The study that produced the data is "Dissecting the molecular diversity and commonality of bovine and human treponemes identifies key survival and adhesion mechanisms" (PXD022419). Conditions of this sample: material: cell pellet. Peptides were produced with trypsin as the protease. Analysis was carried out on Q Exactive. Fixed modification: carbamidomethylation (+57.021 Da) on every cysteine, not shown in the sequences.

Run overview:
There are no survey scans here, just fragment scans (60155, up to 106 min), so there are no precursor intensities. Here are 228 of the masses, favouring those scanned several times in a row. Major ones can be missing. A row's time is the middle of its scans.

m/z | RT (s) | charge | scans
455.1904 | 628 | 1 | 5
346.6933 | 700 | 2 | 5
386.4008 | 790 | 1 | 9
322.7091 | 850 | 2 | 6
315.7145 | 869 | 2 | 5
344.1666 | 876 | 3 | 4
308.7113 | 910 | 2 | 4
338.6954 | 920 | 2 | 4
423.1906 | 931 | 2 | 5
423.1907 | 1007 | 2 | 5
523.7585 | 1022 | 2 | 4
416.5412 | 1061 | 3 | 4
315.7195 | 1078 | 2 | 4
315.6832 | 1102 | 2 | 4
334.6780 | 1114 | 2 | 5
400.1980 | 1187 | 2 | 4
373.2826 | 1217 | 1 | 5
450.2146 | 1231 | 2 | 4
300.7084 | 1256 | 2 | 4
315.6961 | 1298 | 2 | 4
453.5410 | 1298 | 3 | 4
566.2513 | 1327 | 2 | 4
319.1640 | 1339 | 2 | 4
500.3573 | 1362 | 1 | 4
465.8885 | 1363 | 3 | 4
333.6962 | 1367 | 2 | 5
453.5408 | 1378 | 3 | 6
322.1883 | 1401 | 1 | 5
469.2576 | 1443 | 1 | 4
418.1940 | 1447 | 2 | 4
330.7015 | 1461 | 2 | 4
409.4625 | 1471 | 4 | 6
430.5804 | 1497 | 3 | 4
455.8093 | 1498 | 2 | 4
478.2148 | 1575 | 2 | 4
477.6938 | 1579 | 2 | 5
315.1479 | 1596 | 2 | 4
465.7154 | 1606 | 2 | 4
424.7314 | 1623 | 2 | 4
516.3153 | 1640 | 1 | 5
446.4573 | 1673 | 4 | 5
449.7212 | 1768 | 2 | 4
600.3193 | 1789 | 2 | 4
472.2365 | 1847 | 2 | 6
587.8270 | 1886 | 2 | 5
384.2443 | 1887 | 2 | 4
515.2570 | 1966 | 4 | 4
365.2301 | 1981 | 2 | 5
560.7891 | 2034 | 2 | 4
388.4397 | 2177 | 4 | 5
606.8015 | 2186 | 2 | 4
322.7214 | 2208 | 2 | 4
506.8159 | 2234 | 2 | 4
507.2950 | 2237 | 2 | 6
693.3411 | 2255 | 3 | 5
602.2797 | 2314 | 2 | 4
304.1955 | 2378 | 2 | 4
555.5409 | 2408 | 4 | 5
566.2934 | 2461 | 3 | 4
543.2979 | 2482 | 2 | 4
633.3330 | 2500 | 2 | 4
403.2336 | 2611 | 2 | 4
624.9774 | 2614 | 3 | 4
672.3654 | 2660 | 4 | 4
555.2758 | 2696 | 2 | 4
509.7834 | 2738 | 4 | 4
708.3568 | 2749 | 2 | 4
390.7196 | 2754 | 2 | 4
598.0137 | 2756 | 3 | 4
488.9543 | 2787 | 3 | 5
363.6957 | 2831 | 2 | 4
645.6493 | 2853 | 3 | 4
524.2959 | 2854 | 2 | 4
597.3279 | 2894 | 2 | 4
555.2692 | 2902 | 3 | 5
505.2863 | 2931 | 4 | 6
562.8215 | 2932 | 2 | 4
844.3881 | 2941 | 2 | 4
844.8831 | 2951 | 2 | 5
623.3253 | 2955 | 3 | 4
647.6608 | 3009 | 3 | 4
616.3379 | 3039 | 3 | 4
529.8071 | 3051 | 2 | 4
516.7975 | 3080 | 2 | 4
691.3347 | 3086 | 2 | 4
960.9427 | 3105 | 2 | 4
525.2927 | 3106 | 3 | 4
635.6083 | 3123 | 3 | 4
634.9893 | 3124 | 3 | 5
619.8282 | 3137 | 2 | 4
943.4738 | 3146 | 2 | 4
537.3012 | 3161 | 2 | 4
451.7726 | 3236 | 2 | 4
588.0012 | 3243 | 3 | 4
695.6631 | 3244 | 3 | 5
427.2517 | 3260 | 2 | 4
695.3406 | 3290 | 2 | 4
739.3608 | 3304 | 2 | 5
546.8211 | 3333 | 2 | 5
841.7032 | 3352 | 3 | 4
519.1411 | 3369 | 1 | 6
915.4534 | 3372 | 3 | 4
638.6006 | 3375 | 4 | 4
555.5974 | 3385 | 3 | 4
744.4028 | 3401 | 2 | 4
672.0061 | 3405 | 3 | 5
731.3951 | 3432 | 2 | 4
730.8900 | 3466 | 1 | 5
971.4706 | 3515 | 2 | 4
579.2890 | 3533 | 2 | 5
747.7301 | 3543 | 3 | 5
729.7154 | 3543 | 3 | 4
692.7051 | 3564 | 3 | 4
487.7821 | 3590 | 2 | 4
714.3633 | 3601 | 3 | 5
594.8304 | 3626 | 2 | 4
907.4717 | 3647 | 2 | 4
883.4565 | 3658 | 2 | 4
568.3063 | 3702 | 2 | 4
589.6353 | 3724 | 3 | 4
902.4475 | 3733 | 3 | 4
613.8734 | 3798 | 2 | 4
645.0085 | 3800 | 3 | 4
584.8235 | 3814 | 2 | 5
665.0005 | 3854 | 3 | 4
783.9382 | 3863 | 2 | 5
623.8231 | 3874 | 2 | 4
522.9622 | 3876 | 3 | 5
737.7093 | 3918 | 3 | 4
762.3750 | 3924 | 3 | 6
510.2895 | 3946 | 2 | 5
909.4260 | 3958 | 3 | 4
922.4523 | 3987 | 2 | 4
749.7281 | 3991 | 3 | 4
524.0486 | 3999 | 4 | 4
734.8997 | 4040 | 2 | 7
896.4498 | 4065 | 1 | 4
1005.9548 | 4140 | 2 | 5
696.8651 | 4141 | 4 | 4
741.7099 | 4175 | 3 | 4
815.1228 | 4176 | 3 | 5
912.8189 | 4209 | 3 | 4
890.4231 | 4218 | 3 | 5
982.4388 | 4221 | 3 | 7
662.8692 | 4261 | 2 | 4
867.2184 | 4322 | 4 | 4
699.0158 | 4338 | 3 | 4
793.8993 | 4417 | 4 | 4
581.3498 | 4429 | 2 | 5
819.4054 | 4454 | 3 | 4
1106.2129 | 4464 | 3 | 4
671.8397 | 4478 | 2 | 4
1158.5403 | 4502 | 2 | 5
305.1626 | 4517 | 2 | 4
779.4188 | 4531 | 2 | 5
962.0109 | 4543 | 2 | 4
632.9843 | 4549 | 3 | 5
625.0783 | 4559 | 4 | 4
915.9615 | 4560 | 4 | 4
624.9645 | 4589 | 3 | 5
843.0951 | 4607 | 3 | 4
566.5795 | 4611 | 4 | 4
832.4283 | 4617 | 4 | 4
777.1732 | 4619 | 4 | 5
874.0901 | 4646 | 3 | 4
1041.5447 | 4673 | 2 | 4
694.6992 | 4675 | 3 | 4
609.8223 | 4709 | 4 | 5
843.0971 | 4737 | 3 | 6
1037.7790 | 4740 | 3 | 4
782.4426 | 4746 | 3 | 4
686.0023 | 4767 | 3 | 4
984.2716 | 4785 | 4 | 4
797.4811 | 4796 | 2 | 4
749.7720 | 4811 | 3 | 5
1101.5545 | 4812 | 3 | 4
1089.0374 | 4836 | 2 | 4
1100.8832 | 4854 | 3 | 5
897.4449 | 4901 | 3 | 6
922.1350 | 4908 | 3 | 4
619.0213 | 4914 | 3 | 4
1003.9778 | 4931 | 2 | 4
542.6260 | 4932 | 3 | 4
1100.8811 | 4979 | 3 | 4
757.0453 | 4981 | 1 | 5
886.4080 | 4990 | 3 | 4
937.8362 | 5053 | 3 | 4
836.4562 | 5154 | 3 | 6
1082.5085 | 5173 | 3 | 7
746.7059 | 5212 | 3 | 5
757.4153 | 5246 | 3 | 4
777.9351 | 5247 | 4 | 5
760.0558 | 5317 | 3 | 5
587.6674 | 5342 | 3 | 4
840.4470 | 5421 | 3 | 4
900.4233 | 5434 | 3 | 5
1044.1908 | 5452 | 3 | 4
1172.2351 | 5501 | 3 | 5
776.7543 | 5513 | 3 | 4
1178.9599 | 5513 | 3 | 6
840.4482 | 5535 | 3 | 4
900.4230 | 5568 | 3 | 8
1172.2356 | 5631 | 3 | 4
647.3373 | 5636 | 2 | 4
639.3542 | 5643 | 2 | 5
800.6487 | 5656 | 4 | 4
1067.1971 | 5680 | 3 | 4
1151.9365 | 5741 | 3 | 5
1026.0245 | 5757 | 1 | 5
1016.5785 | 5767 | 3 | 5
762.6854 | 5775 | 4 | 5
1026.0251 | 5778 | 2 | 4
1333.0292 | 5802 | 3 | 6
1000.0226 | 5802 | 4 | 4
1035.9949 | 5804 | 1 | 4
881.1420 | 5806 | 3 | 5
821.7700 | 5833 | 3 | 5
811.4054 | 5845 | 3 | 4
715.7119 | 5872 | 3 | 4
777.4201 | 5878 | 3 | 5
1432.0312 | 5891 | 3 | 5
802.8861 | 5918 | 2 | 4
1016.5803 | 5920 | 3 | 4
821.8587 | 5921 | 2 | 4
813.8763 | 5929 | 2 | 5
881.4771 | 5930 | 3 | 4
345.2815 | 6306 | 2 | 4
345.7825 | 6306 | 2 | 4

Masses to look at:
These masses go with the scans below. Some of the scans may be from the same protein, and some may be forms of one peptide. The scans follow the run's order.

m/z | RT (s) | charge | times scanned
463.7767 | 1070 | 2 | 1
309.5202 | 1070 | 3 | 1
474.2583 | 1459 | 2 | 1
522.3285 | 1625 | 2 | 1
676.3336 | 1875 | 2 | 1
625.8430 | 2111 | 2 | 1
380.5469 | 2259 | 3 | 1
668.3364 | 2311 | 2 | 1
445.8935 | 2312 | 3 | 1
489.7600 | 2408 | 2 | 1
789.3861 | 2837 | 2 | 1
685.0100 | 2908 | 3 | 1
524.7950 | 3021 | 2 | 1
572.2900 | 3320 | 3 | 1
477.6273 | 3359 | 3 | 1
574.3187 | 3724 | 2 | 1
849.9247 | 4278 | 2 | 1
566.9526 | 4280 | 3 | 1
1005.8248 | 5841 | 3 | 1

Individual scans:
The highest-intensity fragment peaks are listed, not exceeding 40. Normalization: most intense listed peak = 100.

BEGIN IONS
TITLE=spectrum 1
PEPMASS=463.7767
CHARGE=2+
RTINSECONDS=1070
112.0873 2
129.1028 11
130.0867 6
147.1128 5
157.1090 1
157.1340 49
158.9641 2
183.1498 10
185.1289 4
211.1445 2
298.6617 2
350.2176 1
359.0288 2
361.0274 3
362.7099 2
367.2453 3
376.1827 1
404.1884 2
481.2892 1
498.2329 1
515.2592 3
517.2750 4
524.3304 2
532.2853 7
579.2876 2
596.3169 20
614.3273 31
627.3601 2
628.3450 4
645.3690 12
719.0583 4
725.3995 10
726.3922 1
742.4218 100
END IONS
Peptide: AIPIRNDK (99%)
Source protein: Alpha-mannosidase (FUT82_03790, A0AAE6ISU0, Treponema phagedenis)
Labelled peaks:
m/z 112.09: immonium R-NH3
m/z 129.10: y1-H2O+
m/z 130.09: y1-NH3+
m/z 147.11: y1+
m/z 157.13: a2+
m/z 183.15: int. IP-CO
m/z 185.13: b2+
m/z 211.14: int. IP
m/z 362.71: y6-H2O++
m/z 367.25: int. PIR
m/z 376.18: y3+
m/z 481.29: int. PIRN
m/z 515.26: y4-NH3+
m/z 532.29: y4+
m/z 596.32: int. PIRND
m/z 627.36: y5-H2O+
m/z 628.35: y5-NH3+
m/z 645.37: y5+
m/z 725.40: y6-NH3+
m/z 742.42: y6+

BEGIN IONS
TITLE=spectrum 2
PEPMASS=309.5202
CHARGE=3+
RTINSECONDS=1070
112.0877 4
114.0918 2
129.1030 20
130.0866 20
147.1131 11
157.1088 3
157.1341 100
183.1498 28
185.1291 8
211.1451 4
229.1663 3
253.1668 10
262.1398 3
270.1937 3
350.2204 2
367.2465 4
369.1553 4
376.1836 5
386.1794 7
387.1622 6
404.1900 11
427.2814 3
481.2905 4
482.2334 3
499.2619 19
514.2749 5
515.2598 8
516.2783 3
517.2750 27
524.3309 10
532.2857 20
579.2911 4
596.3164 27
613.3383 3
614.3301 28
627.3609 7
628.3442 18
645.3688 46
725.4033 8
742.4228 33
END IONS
Same neutral mass as scan 1, at another charge and at about the same time. Shared peaks include scan 1's b2+, y1+, y3+, y4+, y5+ and y6+.
Peptide: AIPIRNDK (99%)
Source protein: Alpha-mannosidase (FUT82_03790, A0AAE6ISU0, Treponema phagedenis)
Labelled peaks:
m/z 112.09: immonium R-NH3
m/z 129.10: y1-H2O+
m/z 130.09: y1-NH3+
m/z 147.11: y1+
m/z 157.13: a2+
m/z 183.15: int. IP-CO
m/z 185.13: b2+
m/z 211.15: int. IP
m/z 262.14: y2+
m/z 270.19: int. IR
m/z 367.25: int. PIR
m/z 376.18: y3+
m/z 386.18: int. RND
m/z 481.29: int. PIRN
m/z 499.26: int. IRND
m/z 514.27: y4-H2O+
m/z 515.26: y4-NH3+
m/z 532.29: y4+
m/z 596.32: int. PIRND
m/z 627.36: y5-H2O+
m/z 628.34: y5-NH3+
m/z 645.37: y5+
m/z 742.42: y6+

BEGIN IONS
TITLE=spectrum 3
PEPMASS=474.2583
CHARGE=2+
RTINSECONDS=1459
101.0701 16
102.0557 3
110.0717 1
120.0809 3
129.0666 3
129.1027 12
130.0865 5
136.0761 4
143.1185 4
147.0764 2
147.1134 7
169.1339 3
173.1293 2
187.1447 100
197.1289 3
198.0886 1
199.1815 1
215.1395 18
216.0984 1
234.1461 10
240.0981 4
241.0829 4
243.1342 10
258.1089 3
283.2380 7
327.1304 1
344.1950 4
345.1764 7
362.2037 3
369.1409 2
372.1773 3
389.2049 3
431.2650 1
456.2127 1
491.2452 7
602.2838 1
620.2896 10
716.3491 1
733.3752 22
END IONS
Peptide: TILEEQSK (99%)
Source protein: Efflux ABC transporter, permease protein (FUT82_12185, A0A0B7GX42, Treponema phagedenis)
Labelled peaks:
m/z 101.07: immonium Q
m/z 102.06: immonium E
m/z 129.10: y1-H2O+
m/z 130.09: y1-NH3+
m/z 147.11: y1+
m/z 187.14: a2+
m/z 197.13: b2-H2O+
m/z 198.09: int. QS-H2O
m/z 215.14: b2+
m/z 216.10: int. QS
m/z 234.15: y2+
m/z 240.10: int. EQ-H2O
m/z 243.13: int. LE
m/z 258.11: int. EQ
m/z 344.20: y3-H2O+
m/z 345.18: y3-NH3+
m/z 362.20: y3+
m/z 372.18: int. LEE
m/z 491.25: y4+
m/z 602.28: y5-H2O+
m/z 620.29: y5+
m/z 716.35: y6-NH3+
m/z 733.38: y6+

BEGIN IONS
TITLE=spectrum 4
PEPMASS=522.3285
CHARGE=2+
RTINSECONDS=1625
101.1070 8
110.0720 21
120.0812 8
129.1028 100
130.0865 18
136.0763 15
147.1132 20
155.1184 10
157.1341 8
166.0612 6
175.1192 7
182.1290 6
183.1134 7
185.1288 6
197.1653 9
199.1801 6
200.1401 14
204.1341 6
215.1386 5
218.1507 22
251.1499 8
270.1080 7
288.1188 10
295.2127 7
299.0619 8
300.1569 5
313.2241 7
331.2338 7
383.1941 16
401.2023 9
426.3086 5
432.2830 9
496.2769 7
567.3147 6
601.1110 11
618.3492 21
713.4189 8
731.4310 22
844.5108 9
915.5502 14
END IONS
Peptide: KAIIGETIAK (99%)
Source protein: Efflux ABC transporter, permease protein (FUT82_12185, A0A0B7GX42, Treponema phagedenis)
Labelled peaks:
m/z 101.11: a1+
m/z 129.10: y1-H2O+
m/z 130.09: y1-NH3+
m/z 147.11: y1+
m/z 157.13: int. AI-CO
m/z 182.13: b2-H2O+
m/z 183.11: b2-NH3+
m/z 185.13: int. AI
m/z 200.14: b2+
m/z 215.14: int. TI
m/z 218.15: y2+
m/z 270.11: int. GET-H2O
m/z 288.12: int. GET
m/z 295.21: b3-H2O+
m/z 300.16: int. IGE
m/z 313.22: b3+
m/z 331.23: y3+
m/z 401.20: int. IGET
m/z 426.31: b4+
m/z 432.28: y4+
m/z 618.35: y6+
m/z 713.42: b7+
m/z 731.43: y7+
m/z 844.51: y8+
m/z 915.55: y9+

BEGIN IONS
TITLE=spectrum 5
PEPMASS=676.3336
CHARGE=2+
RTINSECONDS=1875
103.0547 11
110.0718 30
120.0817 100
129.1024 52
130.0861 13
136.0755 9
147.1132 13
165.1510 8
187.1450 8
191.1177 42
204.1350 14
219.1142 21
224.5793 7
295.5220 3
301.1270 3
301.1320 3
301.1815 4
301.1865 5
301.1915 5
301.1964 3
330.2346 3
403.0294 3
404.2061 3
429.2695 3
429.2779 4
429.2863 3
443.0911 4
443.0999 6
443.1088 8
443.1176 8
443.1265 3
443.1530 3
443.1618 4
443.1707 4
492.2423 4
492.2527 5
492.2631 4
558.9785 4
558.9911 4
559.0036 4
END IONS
Peptide: AFEADM[+15.9949]LEKPGK (90%)
Source protein: Alpha-mannosidase (FUT82_03790, A0AAE6ISU0, Treponema phagedenis)
Labelled peaks:
m/z 120.08: immonium F
m/z 129.10: y1-H2O+
m/z 130.09: y1-NH3+
m/z 147.11: y1+
m/z 191.12: a2+
m/z 204.14: y2+
m/z 219.11: b2+
m/z 301.19: y3+
m/z 429.28: y4+

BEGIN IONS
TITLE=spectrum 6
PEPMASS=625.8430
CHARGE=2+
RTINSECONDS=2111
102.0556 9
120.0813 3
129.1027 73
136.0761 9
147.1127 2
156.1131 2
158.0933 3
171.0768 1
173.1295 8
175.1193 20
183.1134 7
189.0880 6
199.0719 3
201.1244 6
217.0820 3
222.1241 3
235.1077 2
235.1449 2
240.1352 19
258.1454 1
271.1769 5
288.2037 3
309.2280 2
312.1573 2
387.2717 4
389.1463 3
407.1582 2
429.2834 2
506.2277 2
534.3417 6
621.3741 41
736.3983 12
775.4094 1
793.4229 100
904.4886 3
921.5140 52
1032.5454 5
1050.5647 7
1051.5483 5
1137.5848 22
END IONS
Peptide: LSEKGDSFVLR (99%)
Source protein: Alpha-mannosidase (FUT82_03790, A0AAE6ISU0, Treponema phagedenis)
Labelled peaks:
m/z 102.06: immonium E
m/z 120.08: immonium F
m/z 158.09: y1-NH3+
m/z 173.13: a2+
m/z 175.12: y1+
m/z 183.11: b2-H2O+
m/z 189.09: int. SE-CO
m/z 199.07: int. SE-H2O
m/z 201.12: b2+
m/z 217.08: int. SE
m/z 235.11: int. SF
m/z 258.15: b5++
m/z 271.18: y2-NH3+
m/z 288.20: y2+
m/z 312.16: b3-H2O+
m/z 387.27: y3+
m/z 407.16: int. GDSF
m/z 534.34: y4+
m/z 621.37: y5+
m/z 736.40: y6+
m/z 775.41: y7-H2O+
m/z 793.42: y7+
m/z 904.49: y8-NH3+
m/z 921.51: y8+
m/z 1032.55: y9-H2O+
m/z 1050.56: y9+
m/z 1137.58: y10+

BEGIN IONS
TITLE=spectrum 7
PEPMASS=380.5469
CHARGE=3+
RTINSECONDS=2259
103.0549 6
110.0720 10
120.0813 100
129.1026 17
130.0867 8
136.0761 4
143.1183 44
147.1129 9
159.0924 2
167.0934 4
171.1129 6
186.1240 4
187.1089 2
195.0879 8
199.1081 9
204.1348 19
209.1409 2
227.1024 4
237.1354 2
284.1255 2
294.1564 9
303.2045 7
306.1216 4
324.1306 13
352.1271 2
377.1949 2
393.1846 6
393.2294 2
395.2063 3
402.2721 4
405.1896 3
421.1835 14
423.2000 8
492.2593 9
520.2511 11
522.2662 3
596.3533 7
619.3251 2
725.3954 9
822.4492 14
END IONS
Peptide: GLFPEGHVVGK (99%)
Source protein: Efflux ABC transporter, permease protein (FUT82_12185, A0A0B7GX42, Treponema phagedenis)
Labelled peaks:
m/z 110.07: immonium H
m/z 120.08: immonium F
m/z 129.10: y1-H2O+
m/z 130.09: y1-NH3+
m/z 143.12: a2+
m/z 147.11: y1+
m/z 167.09: int. GH-CO
m/z 171.11: b2+
m/z 186.12: y2-H2O+
m/z 187.11: y2-NH3+
m/z 195.09: int. GH
m/z 199.11: int. PE-CO
m/z 204.13: y2+
m/z 209.14: int. HV-CO
m/z 227.10: int. PE
m/z 237.14: int. HV
m/z 284.13: int. PEG
m/z 294.16: int. GHV
m/z 303.20: y3+
m/z 306.12: int. EGH-H2O
m/z 324.13: int. EGH
m/z 402.27: y4+
m/z 421.18: int. PEGH
m/z 423.20: int. EGHV
m/z 520.25: int. PEGHV
m/z 596.35: y6+
m/z 619.33: int. PEGHVV
m/z 725.40: y7+
m/z 822.45: y8+

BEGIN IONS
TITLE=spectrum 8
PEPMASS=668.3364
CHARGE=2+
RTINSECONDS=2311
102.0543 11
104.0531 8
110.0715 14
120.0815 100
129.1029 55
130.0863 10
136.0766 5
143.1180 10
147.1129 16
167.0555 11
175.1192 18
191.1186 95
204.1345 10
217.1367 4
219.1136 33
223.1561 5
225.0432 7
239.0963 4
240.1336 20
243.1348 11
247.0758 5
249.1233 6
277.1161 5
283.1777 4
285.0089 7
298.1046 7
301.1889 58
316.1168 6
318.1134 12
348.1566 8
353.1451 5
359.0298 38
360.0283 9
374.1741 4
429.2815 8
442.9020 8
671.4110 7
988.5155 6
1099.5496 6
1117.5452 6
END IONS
Relative to scan 5, this peptide measures about 15.99 Da lighter. Recurring here: scan 5's b2+, y1+, y2+, y3+ and y4+.
Peptide: AFEADMLEKPGK (99%)
Source protein: Alpha-mannosidase (FUT82_03790, A0AAE6ISU0, Treponema phagedenis)
Labelled peaks:
m/z 102.05: immonium E
m/z 104.05: immonium M
m/z 120.08: immonium F
m/z 129.10: y1-H2O+
m/z 130.09: y1-NH3+
m/z 147.11: y1+
m/z 191.12: a2+
m/z 204.13: y2+
m/z 219.11: b2+
m/z 243.13: int. LE
m/z 247.08: int. DM
m/z 283.18: y3-H2O+
m/z 298.10: int. EAD-H2O
m/z 301.19: y3+
m/z 316.12: int. EAD
m/z 318.11: int. ADM
m/z 348.16: b3+
m/z 374.17: int. MLE
m/z 429.28: y4+
m/z 671.41: y6+
m/z 988.52: y9+
m/z 1099.55: y10-H2O+

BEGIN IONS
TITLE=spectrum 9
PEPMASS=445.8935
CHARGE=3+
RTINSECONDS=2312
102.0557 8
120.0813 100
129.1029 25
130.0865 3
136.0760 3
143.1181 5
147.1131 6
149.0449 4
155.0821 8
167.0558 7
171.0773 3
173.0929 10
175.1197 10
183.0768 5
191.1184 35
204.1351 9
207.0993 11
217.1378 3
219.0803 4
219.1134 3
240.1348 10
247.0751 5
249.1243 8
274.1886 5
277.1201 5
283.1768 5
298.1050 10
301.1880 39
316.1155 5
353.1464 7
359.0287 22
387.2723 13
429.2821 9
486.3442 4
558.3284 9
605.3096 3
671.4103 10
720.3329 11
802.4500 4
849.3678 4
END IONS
The same neutral mass as scan 8, in a different charge state and at about the same time. Recurring here: scan 8's b2+, y1+, y2+, y3+, y4+ and y6+.
Peptide: AFEADMLEKPGK (99%)
Source protein: Alpha-mannosidase (FUT82_03790, A0AAE6ISU0, Treponema phagedenis)
Labelled peaks:
m/z 102.06: immonium E
m/z 120.08: immonium F
m/z 129.10: y1-H2O+
m/z 130.09: y1-NH3+
m/z 147.11: y1+
m/z 155.08: int. PG
m/z 191.12: a2+
m/z 204.14: y2+
m/z 219.08: int. DM-CO
m/z 219.11: b2+
m/z 247.08: int. DM
m/z 249.12: int. FE-CO
m/z 277.12: int. FE
m/z 283.18: y3-H2O+
m/z 298.11: int. EAD-H2O
m/z 301.19: y3+
m/z 316.12: int. EAD
m/z 429.28: y4+
m/z 558.33: y5+
m/z 671.41: y6+
m/z 802.45: y7+
Likely interfering peptide: GIRYDDEVIVR/3 at m/z 445.58, with y1+ 175.12, y2+ 274.19, y3+ 387.27, y4+ 486.34, b5+ 605.31, b6+ 720.33

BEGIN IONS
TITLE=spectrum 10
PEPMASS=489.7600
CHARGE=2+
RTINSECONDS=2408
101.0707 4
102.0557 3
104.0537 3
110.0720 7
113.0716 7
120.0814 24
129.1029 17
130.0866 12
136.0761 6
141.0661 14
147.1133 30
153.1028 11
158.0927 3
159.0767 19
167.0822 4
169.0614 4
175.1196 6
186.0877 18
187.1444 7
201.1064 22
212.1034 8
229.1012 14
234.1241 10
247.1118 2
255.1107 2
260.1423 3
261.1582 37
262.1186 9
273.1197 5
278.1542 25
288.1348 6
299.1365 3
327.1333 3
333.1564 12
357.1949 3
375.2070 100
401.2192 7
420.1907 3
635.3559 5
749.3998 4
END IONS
Peptide: ASANFIPMK (99%)
Source protein: Alpha-mannosidase (FUT82_03790, A0AAE6ISU0, Treponema phagedenis)
Labelled peaks:
m/z 104.05: immonium M
m/z 120.08: immonium F
m/z 129.10: y1-H2O+
m/z 130.09: y1-NH3+
m/z 141.07: b2-H2O+
m/z 147.11: y1+
m/z 158.09: int. AN-CO
m/z 159.08: b2+
m/z 186.09: int. AN
m/z 201.11: int. PM-CO
m/z 212.10: b3-H2O+
m/z 229.10: int. PM
m/z 234.12: int. NF-CO
m/z 255.11: int. SAN-H2O
m/z 260.14: y2-H2O+
m/z 261.16: int. FI
m/z 262.12: int. NF
m/z 273.12: int. SAN
m/z 278.15: y2+
m/z 327.13: b4-NH3+
m/z 333.16: int. ANF
m/z 357.19: y3-H2O+
m/z 375.21: y3+
m/z 420.19: int. SANF
m/z 635.36: y5+
m/z 749.40: y6+

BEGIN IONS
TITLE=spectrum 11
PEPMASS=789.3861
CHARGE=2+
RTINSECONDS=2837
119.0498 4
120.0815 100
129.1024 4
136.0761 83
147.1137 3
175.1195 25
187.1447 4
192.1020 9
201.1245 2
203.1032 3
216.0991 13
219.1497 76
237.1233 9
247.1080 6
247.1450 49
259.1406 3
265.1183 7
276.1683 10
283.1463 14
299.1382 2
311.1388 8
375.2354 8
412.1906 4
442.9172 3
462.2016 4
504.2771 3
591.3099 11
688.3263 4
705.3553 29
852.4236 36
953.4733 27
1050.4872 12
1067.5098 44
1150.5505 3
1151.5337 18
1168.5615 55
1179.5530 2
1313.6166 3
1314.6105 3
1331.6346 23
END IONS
Peptide: VFYTNTFNSEVTR (99%)
Source protein: Efflux ABC transporter, permease protein (FUT82_12185, A0A0B7GX42, Treponema phagedenis)
Labelled peaks:
m/z 120.08: immonium F
m/z 136.08: immonium Y
m/z 175.12: y1+
m/z 201.12: int. VT
m/z 216.10: int. TN
m/z 219.15: a2+
m/z 237.12: int. YT-CO
m/z 247.11: int. YT-H2O
m/z 247.15: b2+
m/z 259.14: y2-NH3+
m/z 265.12: int. YT
m/z 276.17: y2+
m/z 283.15: int. FY-CO
m/z 311.14: int. FY
m/z 375.24: y3+
m/z 412.19: int. FYT
m/z 504.28: y4+
m/z 591.31: y5+
m/z 688.33: y6-NH3+
m/z 705.36: y6+
m/z 852.42: y7+
m/z 953.47: y8+
m/z 1050.49: y9-NH3+
m/z 1067.51: y9+
m/z 1150.55: y10-H2O+
m/z 1151.53: y10-NH3+
m/z 1168.56: y10+
m/z 1313.62: y11-H2O+
m/z 1314.61: y11-NH3+
m/z 1331.63: y11+

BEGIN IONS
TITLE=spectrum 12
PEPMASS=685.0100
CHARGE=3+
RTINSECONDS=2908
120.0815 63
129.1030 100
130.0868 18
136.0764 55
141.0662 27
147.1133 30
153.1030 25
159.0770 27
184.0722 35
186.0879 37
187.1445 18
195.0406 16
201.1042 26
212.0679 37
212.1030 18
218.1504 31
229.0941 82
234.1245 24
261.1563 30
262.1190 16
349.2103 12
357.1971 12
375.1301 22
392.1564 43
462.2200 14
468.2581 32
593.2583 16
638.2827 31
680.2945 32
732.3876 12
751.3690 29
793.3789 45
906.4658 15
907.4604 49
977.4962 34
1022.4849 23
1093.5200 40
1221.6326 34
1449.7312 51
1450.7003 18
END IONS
Compared with scan 10, this peptide measures about 1074.50 Da heavier. Shared peaks include scan 10's b2+ and y1+. Moved by the same mass: scan 10's y3+ to 1449.73 (y13+ here).
Peptide: ASANFIPMKADGVICETTK (99%)
Source protein: Alpha-mannosidase (FUT82_03790, A0AAE6ISU0, Treponema phagedenis)
Labelled peaks:
m/z 120.08: immonium F
m/z 129.10: y1-H2O+
m/z 130.09: y1-NH3+
m/z 141.07: b2-H2O+
m/z 147.11: y1+
m/z 159.08: b2+
m/z 212.10: b3-H2O+
m/z 349.21: y3+
m/z 357.20: int. PMK
m/z 638.28: y5+
m/z 751.37: y6+
m/z 907.46: y8+
m/z 1022.48: y9+
m/z 1093.52: y10+
m/z 1221.63: y11+
m/z 1449.73: y13+

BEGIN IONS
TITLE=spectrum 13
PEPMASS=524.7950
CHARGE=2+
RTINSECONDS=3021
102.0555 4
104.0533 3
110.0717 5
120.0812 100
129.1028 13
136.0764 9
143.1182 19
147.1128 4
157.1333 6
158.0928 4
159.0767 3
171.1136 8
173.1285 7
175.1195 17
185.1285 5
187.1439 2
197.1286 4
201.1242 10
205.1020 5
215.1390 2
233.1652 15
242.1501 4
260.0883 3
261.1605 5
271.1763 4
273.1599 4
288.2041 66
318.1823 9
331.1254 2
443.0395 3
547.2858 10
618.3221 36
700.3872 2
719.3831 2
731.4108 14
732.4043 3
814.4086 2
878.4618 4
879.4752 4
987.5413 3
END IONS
Peptide: GLFIASGDIR (99%)
Source protein: Stage II sporulation protein E (TPHV1_210057, A0A0B7GT54, Treponema phagedenis)
Labelled peaks:
m/z 120.08: immonium F
m/z 143.12: a2+
m/z 157.13: int. IA-CO
m/z 158.09: y1-NH3+
m/z 159.08: int. AS
m/z 171.11: b2+
m/z 175.12: y1+
m/z 185.13: int. IA
m/z 233.17: int. LF-CO
m/z 260.09: int. SGD
m/z 261.16: int. LF
m/z 271.18: y2-NH3+
m/z 288.20: y2+
m/z 318.18: b3+
m/z 331.13: int. ASGD
m/z 547.29: y5+
m/z 618.32: y6+
m/z 731.41: y7+

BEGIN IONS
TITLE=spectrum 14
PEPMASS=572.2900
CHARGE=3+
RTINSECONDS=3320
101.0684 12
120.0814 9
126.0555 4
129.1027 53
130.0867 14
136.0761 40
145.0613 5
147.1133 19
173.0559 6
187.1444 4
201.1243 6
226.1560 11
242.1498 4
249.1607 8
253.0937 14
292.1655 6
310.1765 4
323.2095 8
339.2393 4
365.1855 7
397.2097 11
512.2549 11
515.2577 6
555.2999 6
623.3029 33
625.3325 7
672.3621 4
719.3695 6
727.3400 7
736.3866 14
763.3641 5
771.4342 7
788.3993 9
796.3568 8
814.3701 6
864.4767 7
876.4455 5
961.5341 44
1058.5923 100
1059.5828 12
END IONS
Peptide: ERAGTPDSLYIFSMK (99%)
Source protein: Efflux ABC transporter, permease protein (FUT82_12185, A0A0B7GX42, Treponema phagedenis)
Labelled peaks:
m/z 120.08: immonium F
m/z 129.10: y1-H2O+
m/z 130.09: y1-NH3+
m/z 136.08: immonium Y
m/z 147.11: y1+
m/z 365.19: y3+
m/z 512.25: y4+
m/z 515.26: b5+
m/z 625.33: y5+
m/z 727.34: b7+
m/z 788.40: y6+
m/z 796.36: b8-H2O+
m/z 814.37: b8+
Likely interfering peptide: GDIYKGELQLIPPKLPESYK/4 at m/z 572.82, with b2+ 173.06, y2+ 310.18, y3+ 397.21, y5+ 623.30, y6+ 736.39, b7+ 763.36, b8+ 876.45, y8+ 961.53, y9+ 1058.59

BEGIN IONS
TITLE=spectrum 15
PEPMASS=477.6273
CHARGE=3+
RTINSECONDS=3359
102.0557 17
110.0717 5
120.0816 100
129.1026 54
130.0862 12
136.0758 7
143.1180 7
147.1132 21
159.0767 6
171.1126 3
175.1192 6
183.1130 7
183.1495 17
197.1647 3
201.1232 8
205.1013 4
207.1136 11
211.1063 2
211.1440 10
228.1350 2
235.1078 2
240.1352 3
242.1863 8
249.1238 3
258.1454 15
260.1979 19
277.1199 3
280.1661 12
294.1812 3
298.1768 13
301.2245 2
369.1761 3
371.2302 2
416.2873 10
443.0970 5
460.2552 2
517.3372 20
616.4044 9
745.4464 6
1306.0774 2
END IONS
Peptide: KIPISFEVTGVLK (99%)
Source protein: Efflux ABC transporter, permease protein (FUT82_12185, A0A0B7GX42, Treponema phagedenis)
Labelled peaks:
m/z 102.06: immonium E
m/z 120.08: immonium F
m/z 129.10: y1-H2O+
m/z 130.09: y1-NH3+
m/z 147.11: y1+
m/z 159.08: int. TG
m/z 183.11: int. IS-H2O
m/z 183.15: int. IP-CO
m/z 201.12: int. IS
m/z 207.11: int. SF-CO
m/z 211.14: int. IP
m/z 235.11: int. SF
m/z 240.14: int. VTG-H2O
m/z 242.19: b2+
m/z 249.12: int. FE-CO
m/z 258.15: int. VTG
m/z 260.20: y2+
m/z 277.12: int. FE
m/z 280.17: int. PIS-H2O
m/z 298.18: int. PIS
m/z 371.23: int. TGVL
m/z 416.29: y4+
m/z 517.34: y5+
m/z 616.40: y6+
m/z 745.45: y7+

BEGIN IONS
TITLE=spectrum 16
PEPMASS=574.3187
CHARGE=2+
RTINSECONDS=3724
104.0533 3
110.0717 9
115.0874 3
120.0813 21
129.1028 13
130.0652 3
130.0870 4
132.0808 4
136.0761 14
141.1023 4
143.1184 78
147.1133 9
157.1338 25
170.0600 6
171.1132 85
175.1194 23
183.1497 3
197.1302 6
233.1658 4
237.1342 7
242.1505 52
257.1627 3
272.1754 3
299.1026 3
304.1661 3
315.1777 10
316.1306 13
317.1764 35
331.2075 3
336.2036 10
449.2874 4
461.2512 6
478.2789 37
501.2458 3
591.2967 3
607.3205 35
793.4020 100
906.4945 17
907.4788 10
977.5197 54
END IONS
Peptide: AVAIWEFGVR (99%)
Source protein: Efflux ABC transporter, permease protein (FUT82_12185, A0A0B7GX42, Treponema phagedenis)
Labelled peaks:
m/z 120.08: immonium F
m/z 143.12: a2+
m/z 171.11: b2+
m/z 175.12: y1+
m/z 242.15: b3+
m/z 257.16: y2-NH3+
m/z 304.17: y5++
m/z 316.13: int. WE
m/z 331.21: y3+
m/z 461.25: y4-NH3+
m/z 478.28: y4+
m/z 607.32: y5+
m/z 793.40: y6+
m/z 977.52: y8+

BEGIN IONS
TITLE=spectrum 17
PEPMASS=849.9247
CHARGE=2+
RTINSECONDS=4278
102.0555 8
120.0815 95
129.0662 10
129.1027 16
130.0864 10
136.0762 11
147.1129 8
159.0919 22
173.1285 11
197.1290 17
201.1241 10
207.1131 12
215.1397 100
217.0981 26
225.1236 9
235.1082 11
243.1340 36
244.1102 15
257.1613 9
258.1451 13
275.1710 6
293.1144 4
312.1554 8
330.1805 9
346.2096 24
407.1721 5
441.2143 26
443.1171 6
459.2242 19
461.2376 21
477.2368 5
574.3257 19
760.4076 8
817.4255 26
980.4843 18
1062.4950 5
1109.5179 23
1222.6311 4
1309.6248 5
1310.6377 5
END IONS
Peptide: EIFSIEYGWLDAQK (99%)
Source protein: Efflux ABC transporter, permease protein (FUT82_12185, A0A0B7GX42, Treponema phagedenis)
Labelled peaks:
m/z 102.06: a1+
m/z 120.08: immonium F
m/z 129.10: y1-H2O+
m/z 130.09: y1-NH3+
m/z 136.08: immonium Y
m/z 147.11: y1+
m/z 159.09: immonium W
m/z 173.13: int. SI-CO
m/z 201.12: int. SI
m/z 207.11: int. FS-CO
m/z 215.14: a2+
m/z 217.10: int. FS-H2O
m/z 225.12: b2-H2O+
m/z 235.11: int. FS
m/z 243.13: b2+
m/z 244.11: int. GW
m/z 257.16: y2-H2O+
m/z 258.15: y2-NH3+
m/z 275.17: y2+
m/z 293.11: int. EY
m/z 346.21: y3+
m/z 407.17: int. YGW
m/z 459.22: b4-H2O+
m/z 461.24: y4+
m/z 477.24: b4+
m/z 574.33: y5+
m/z 760.41: y6+
m/z 817.43: y7+
m/z 980.48: y8+
m/z 1109.52: y9+
m/z 1222.63: y10+
m/z 1309.62: y11+
m/z 1310.64: y11+ isotope

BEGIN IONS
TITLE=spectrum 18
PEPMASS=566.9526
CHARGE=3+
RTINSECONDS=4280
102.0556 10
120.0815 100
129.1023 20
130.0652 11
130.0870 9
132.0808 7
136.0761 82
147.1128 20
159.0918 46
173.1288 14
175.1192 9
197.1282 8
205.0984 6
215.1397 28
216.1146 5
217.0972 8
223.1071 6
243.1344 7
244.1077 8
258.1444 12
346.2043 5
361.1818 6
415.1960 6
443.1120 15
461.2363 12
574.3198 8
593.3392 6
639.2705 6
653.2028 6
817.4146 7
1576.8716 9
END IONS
The same neutral mass as scan 17, at another charge and at about the same time. Recurring here: scan 17's b2+, y1+, y3+, y4+, y5+ and y7+.
Peptide: EIFSIEYGWLDAQK (90%)
Source protein: Efflux ABC transporter, permease protein (FUT82_12185, A0A0B7GX42, Treponema phagedenis)
Labelled peaks:
m/z 102.06: a1+
m/z 120.08: immonium F
m/z 129.10: y1-H2O+
m/z 130.09: y1-NH3+
m/z 136.08: immonium Y
m/z 147.11: y1+
m/z 159.09: immonium W
m/z 215.14: a2+
m/z 216.11: int. GW-CO
m/z 243.13: b2+
m/z 244.11: int. GW
m/z 258.14: y2-NH3+
m/z 346.20: y3+
m/z 415.20: int. WLD
m/z 461.24: y4+
m/z 574.32: y5+
m/z 817.41: y7+

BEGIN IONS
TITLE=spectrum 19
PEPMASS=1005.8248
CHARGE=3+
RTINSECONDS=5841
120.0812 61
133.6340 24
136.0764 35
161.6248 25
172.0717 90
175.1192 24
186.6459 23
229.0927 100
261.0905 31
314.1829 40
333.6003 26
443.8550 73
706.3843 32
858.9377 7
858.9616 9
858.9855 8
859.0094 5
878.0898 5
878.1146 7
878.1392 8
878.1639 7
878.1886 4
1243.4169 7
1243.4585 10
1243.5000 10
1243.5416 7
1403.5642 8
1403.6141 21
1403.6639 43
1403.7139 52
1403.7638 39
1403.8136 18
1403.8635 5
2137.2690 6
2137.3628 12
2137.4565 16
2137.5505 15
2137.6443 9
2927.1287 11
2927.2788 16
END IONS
Peptide: NGGIMEIEAYFADTVPDIEKDLEAFAR as its M+1 isotope (60%) or another sequence or form (40%)
Source protein: Efflux ABC transporter, permease protein (FUT82_12185, A0A0B7GX42, Treponema phagedenis), if the peptide is right
Labelled peaks:
m/z 120.08: immonium F
m/z 136.08: immonium Y
m/z 172.07: b2+
m/z 175.12: y1+
m/z 229.09: b3+
m/z 261.09: int. ME
m/z 706.38: y6+
m/z 1403.71: y12+

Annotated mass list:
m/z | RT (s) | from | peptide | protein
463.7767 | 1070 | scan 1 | AIPIRNDK | Alpha-mannosidase (A0AAE6ISU0)
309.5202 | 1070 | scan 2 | AIPIRNDK | Alpha-mannosidase (A0AAE6ISU0)
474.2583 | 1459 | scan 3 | TILEEQSK | Efflux ABC transporter, permease protein (A0A0B7GX42)
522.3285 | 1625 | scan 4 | KAIIGETIAK | Efflux ABC transporter, permease protein (A0A0B7GX42)
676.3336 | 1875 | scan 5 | AFEADM[+15.9949]LEKPGK | Alpha-mannosidase (A0AAE6ISU0)
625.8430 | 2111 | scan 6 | LSEKGDSFVLR | Alpha-mannosidase (A0AAE6ISU0)
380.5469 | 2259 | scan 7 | GLFPEGHVVGK | Efflux ABC transporter, permease protein (A0A0B7GX42)
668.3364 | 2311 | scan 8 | AFEADMLEKPGK | Alpha-mannosidase (A0AAE6ISU0)
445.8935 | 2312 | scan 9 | AFEADMLEKPGK | Alpha-mannosidase (A0AAE6ISU0)
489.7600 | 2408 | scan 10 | ASANFIPMK | Alpha-mannosidase (A0AAE6ISU0)
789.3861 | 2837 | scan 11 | VFYTNTFNSEVTR | Efflux ABC transporter, permease protein (A0A0B7GX42)
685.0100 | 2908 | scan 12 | ASANFIPMKADGVICETTK | Alpha-mannosidase (A0AAE6ISU0)
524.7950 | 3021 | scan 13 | GLFIASGDIR | Stage II sporulation protein E (A0A0B7GT54)
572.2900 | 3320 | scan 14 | ERAGTPDSLYIFSMK | Efflux ABC transporter, permease protein (A0A0B7GX42)
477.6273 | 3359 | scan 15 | KIPISFEVTGVLK | Efflux ABC transporter, permease protein (A0A0B7GX42)
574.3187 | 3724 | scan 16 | AVAIWEFGVR | Efflux ABC transporter, permease protein (A0A0B7GX42)
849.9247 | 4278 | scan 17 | EIFSIEYGWLDAQK | Efflux ABC transporter, permease protein (A0A0B7GX42)
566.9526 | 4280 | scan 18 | EIFSIEYGWLDAQK | Efflux ABC transporter, permease protein (A0A0B7GX42)
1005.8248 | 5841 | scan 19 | NGGIMEIEAYFADTVPDIEKDLEAFAR as its M+1 isotope (uncertain) | Efflux ABC transporter, permease protein (A0A0B7GX42), if the peptide is right

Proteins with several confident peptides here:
- Scans 1, 2, 5, 6, 8, 9, 10 and 12: 5 peptides of Alpha-mannosidase (FUT82_03790, A0AAE6ISU0, Treponema phagedenis). These scans cover residues 953-982 and 1004-1023 of its 1040 residues.
- Scans 3, 4, 7, 11, 14, 15, 16, 17 and 18: 8 peptides of Efflux ABC transporter, permease protein (FUT82_12185, A0A0B7GX42, Treponema phagedenis). These scans cover residues 93-105, 114-127, 147-167, 180-192, 210-219 and 247-269 of its 405 residues. Scan 19 may belong here too.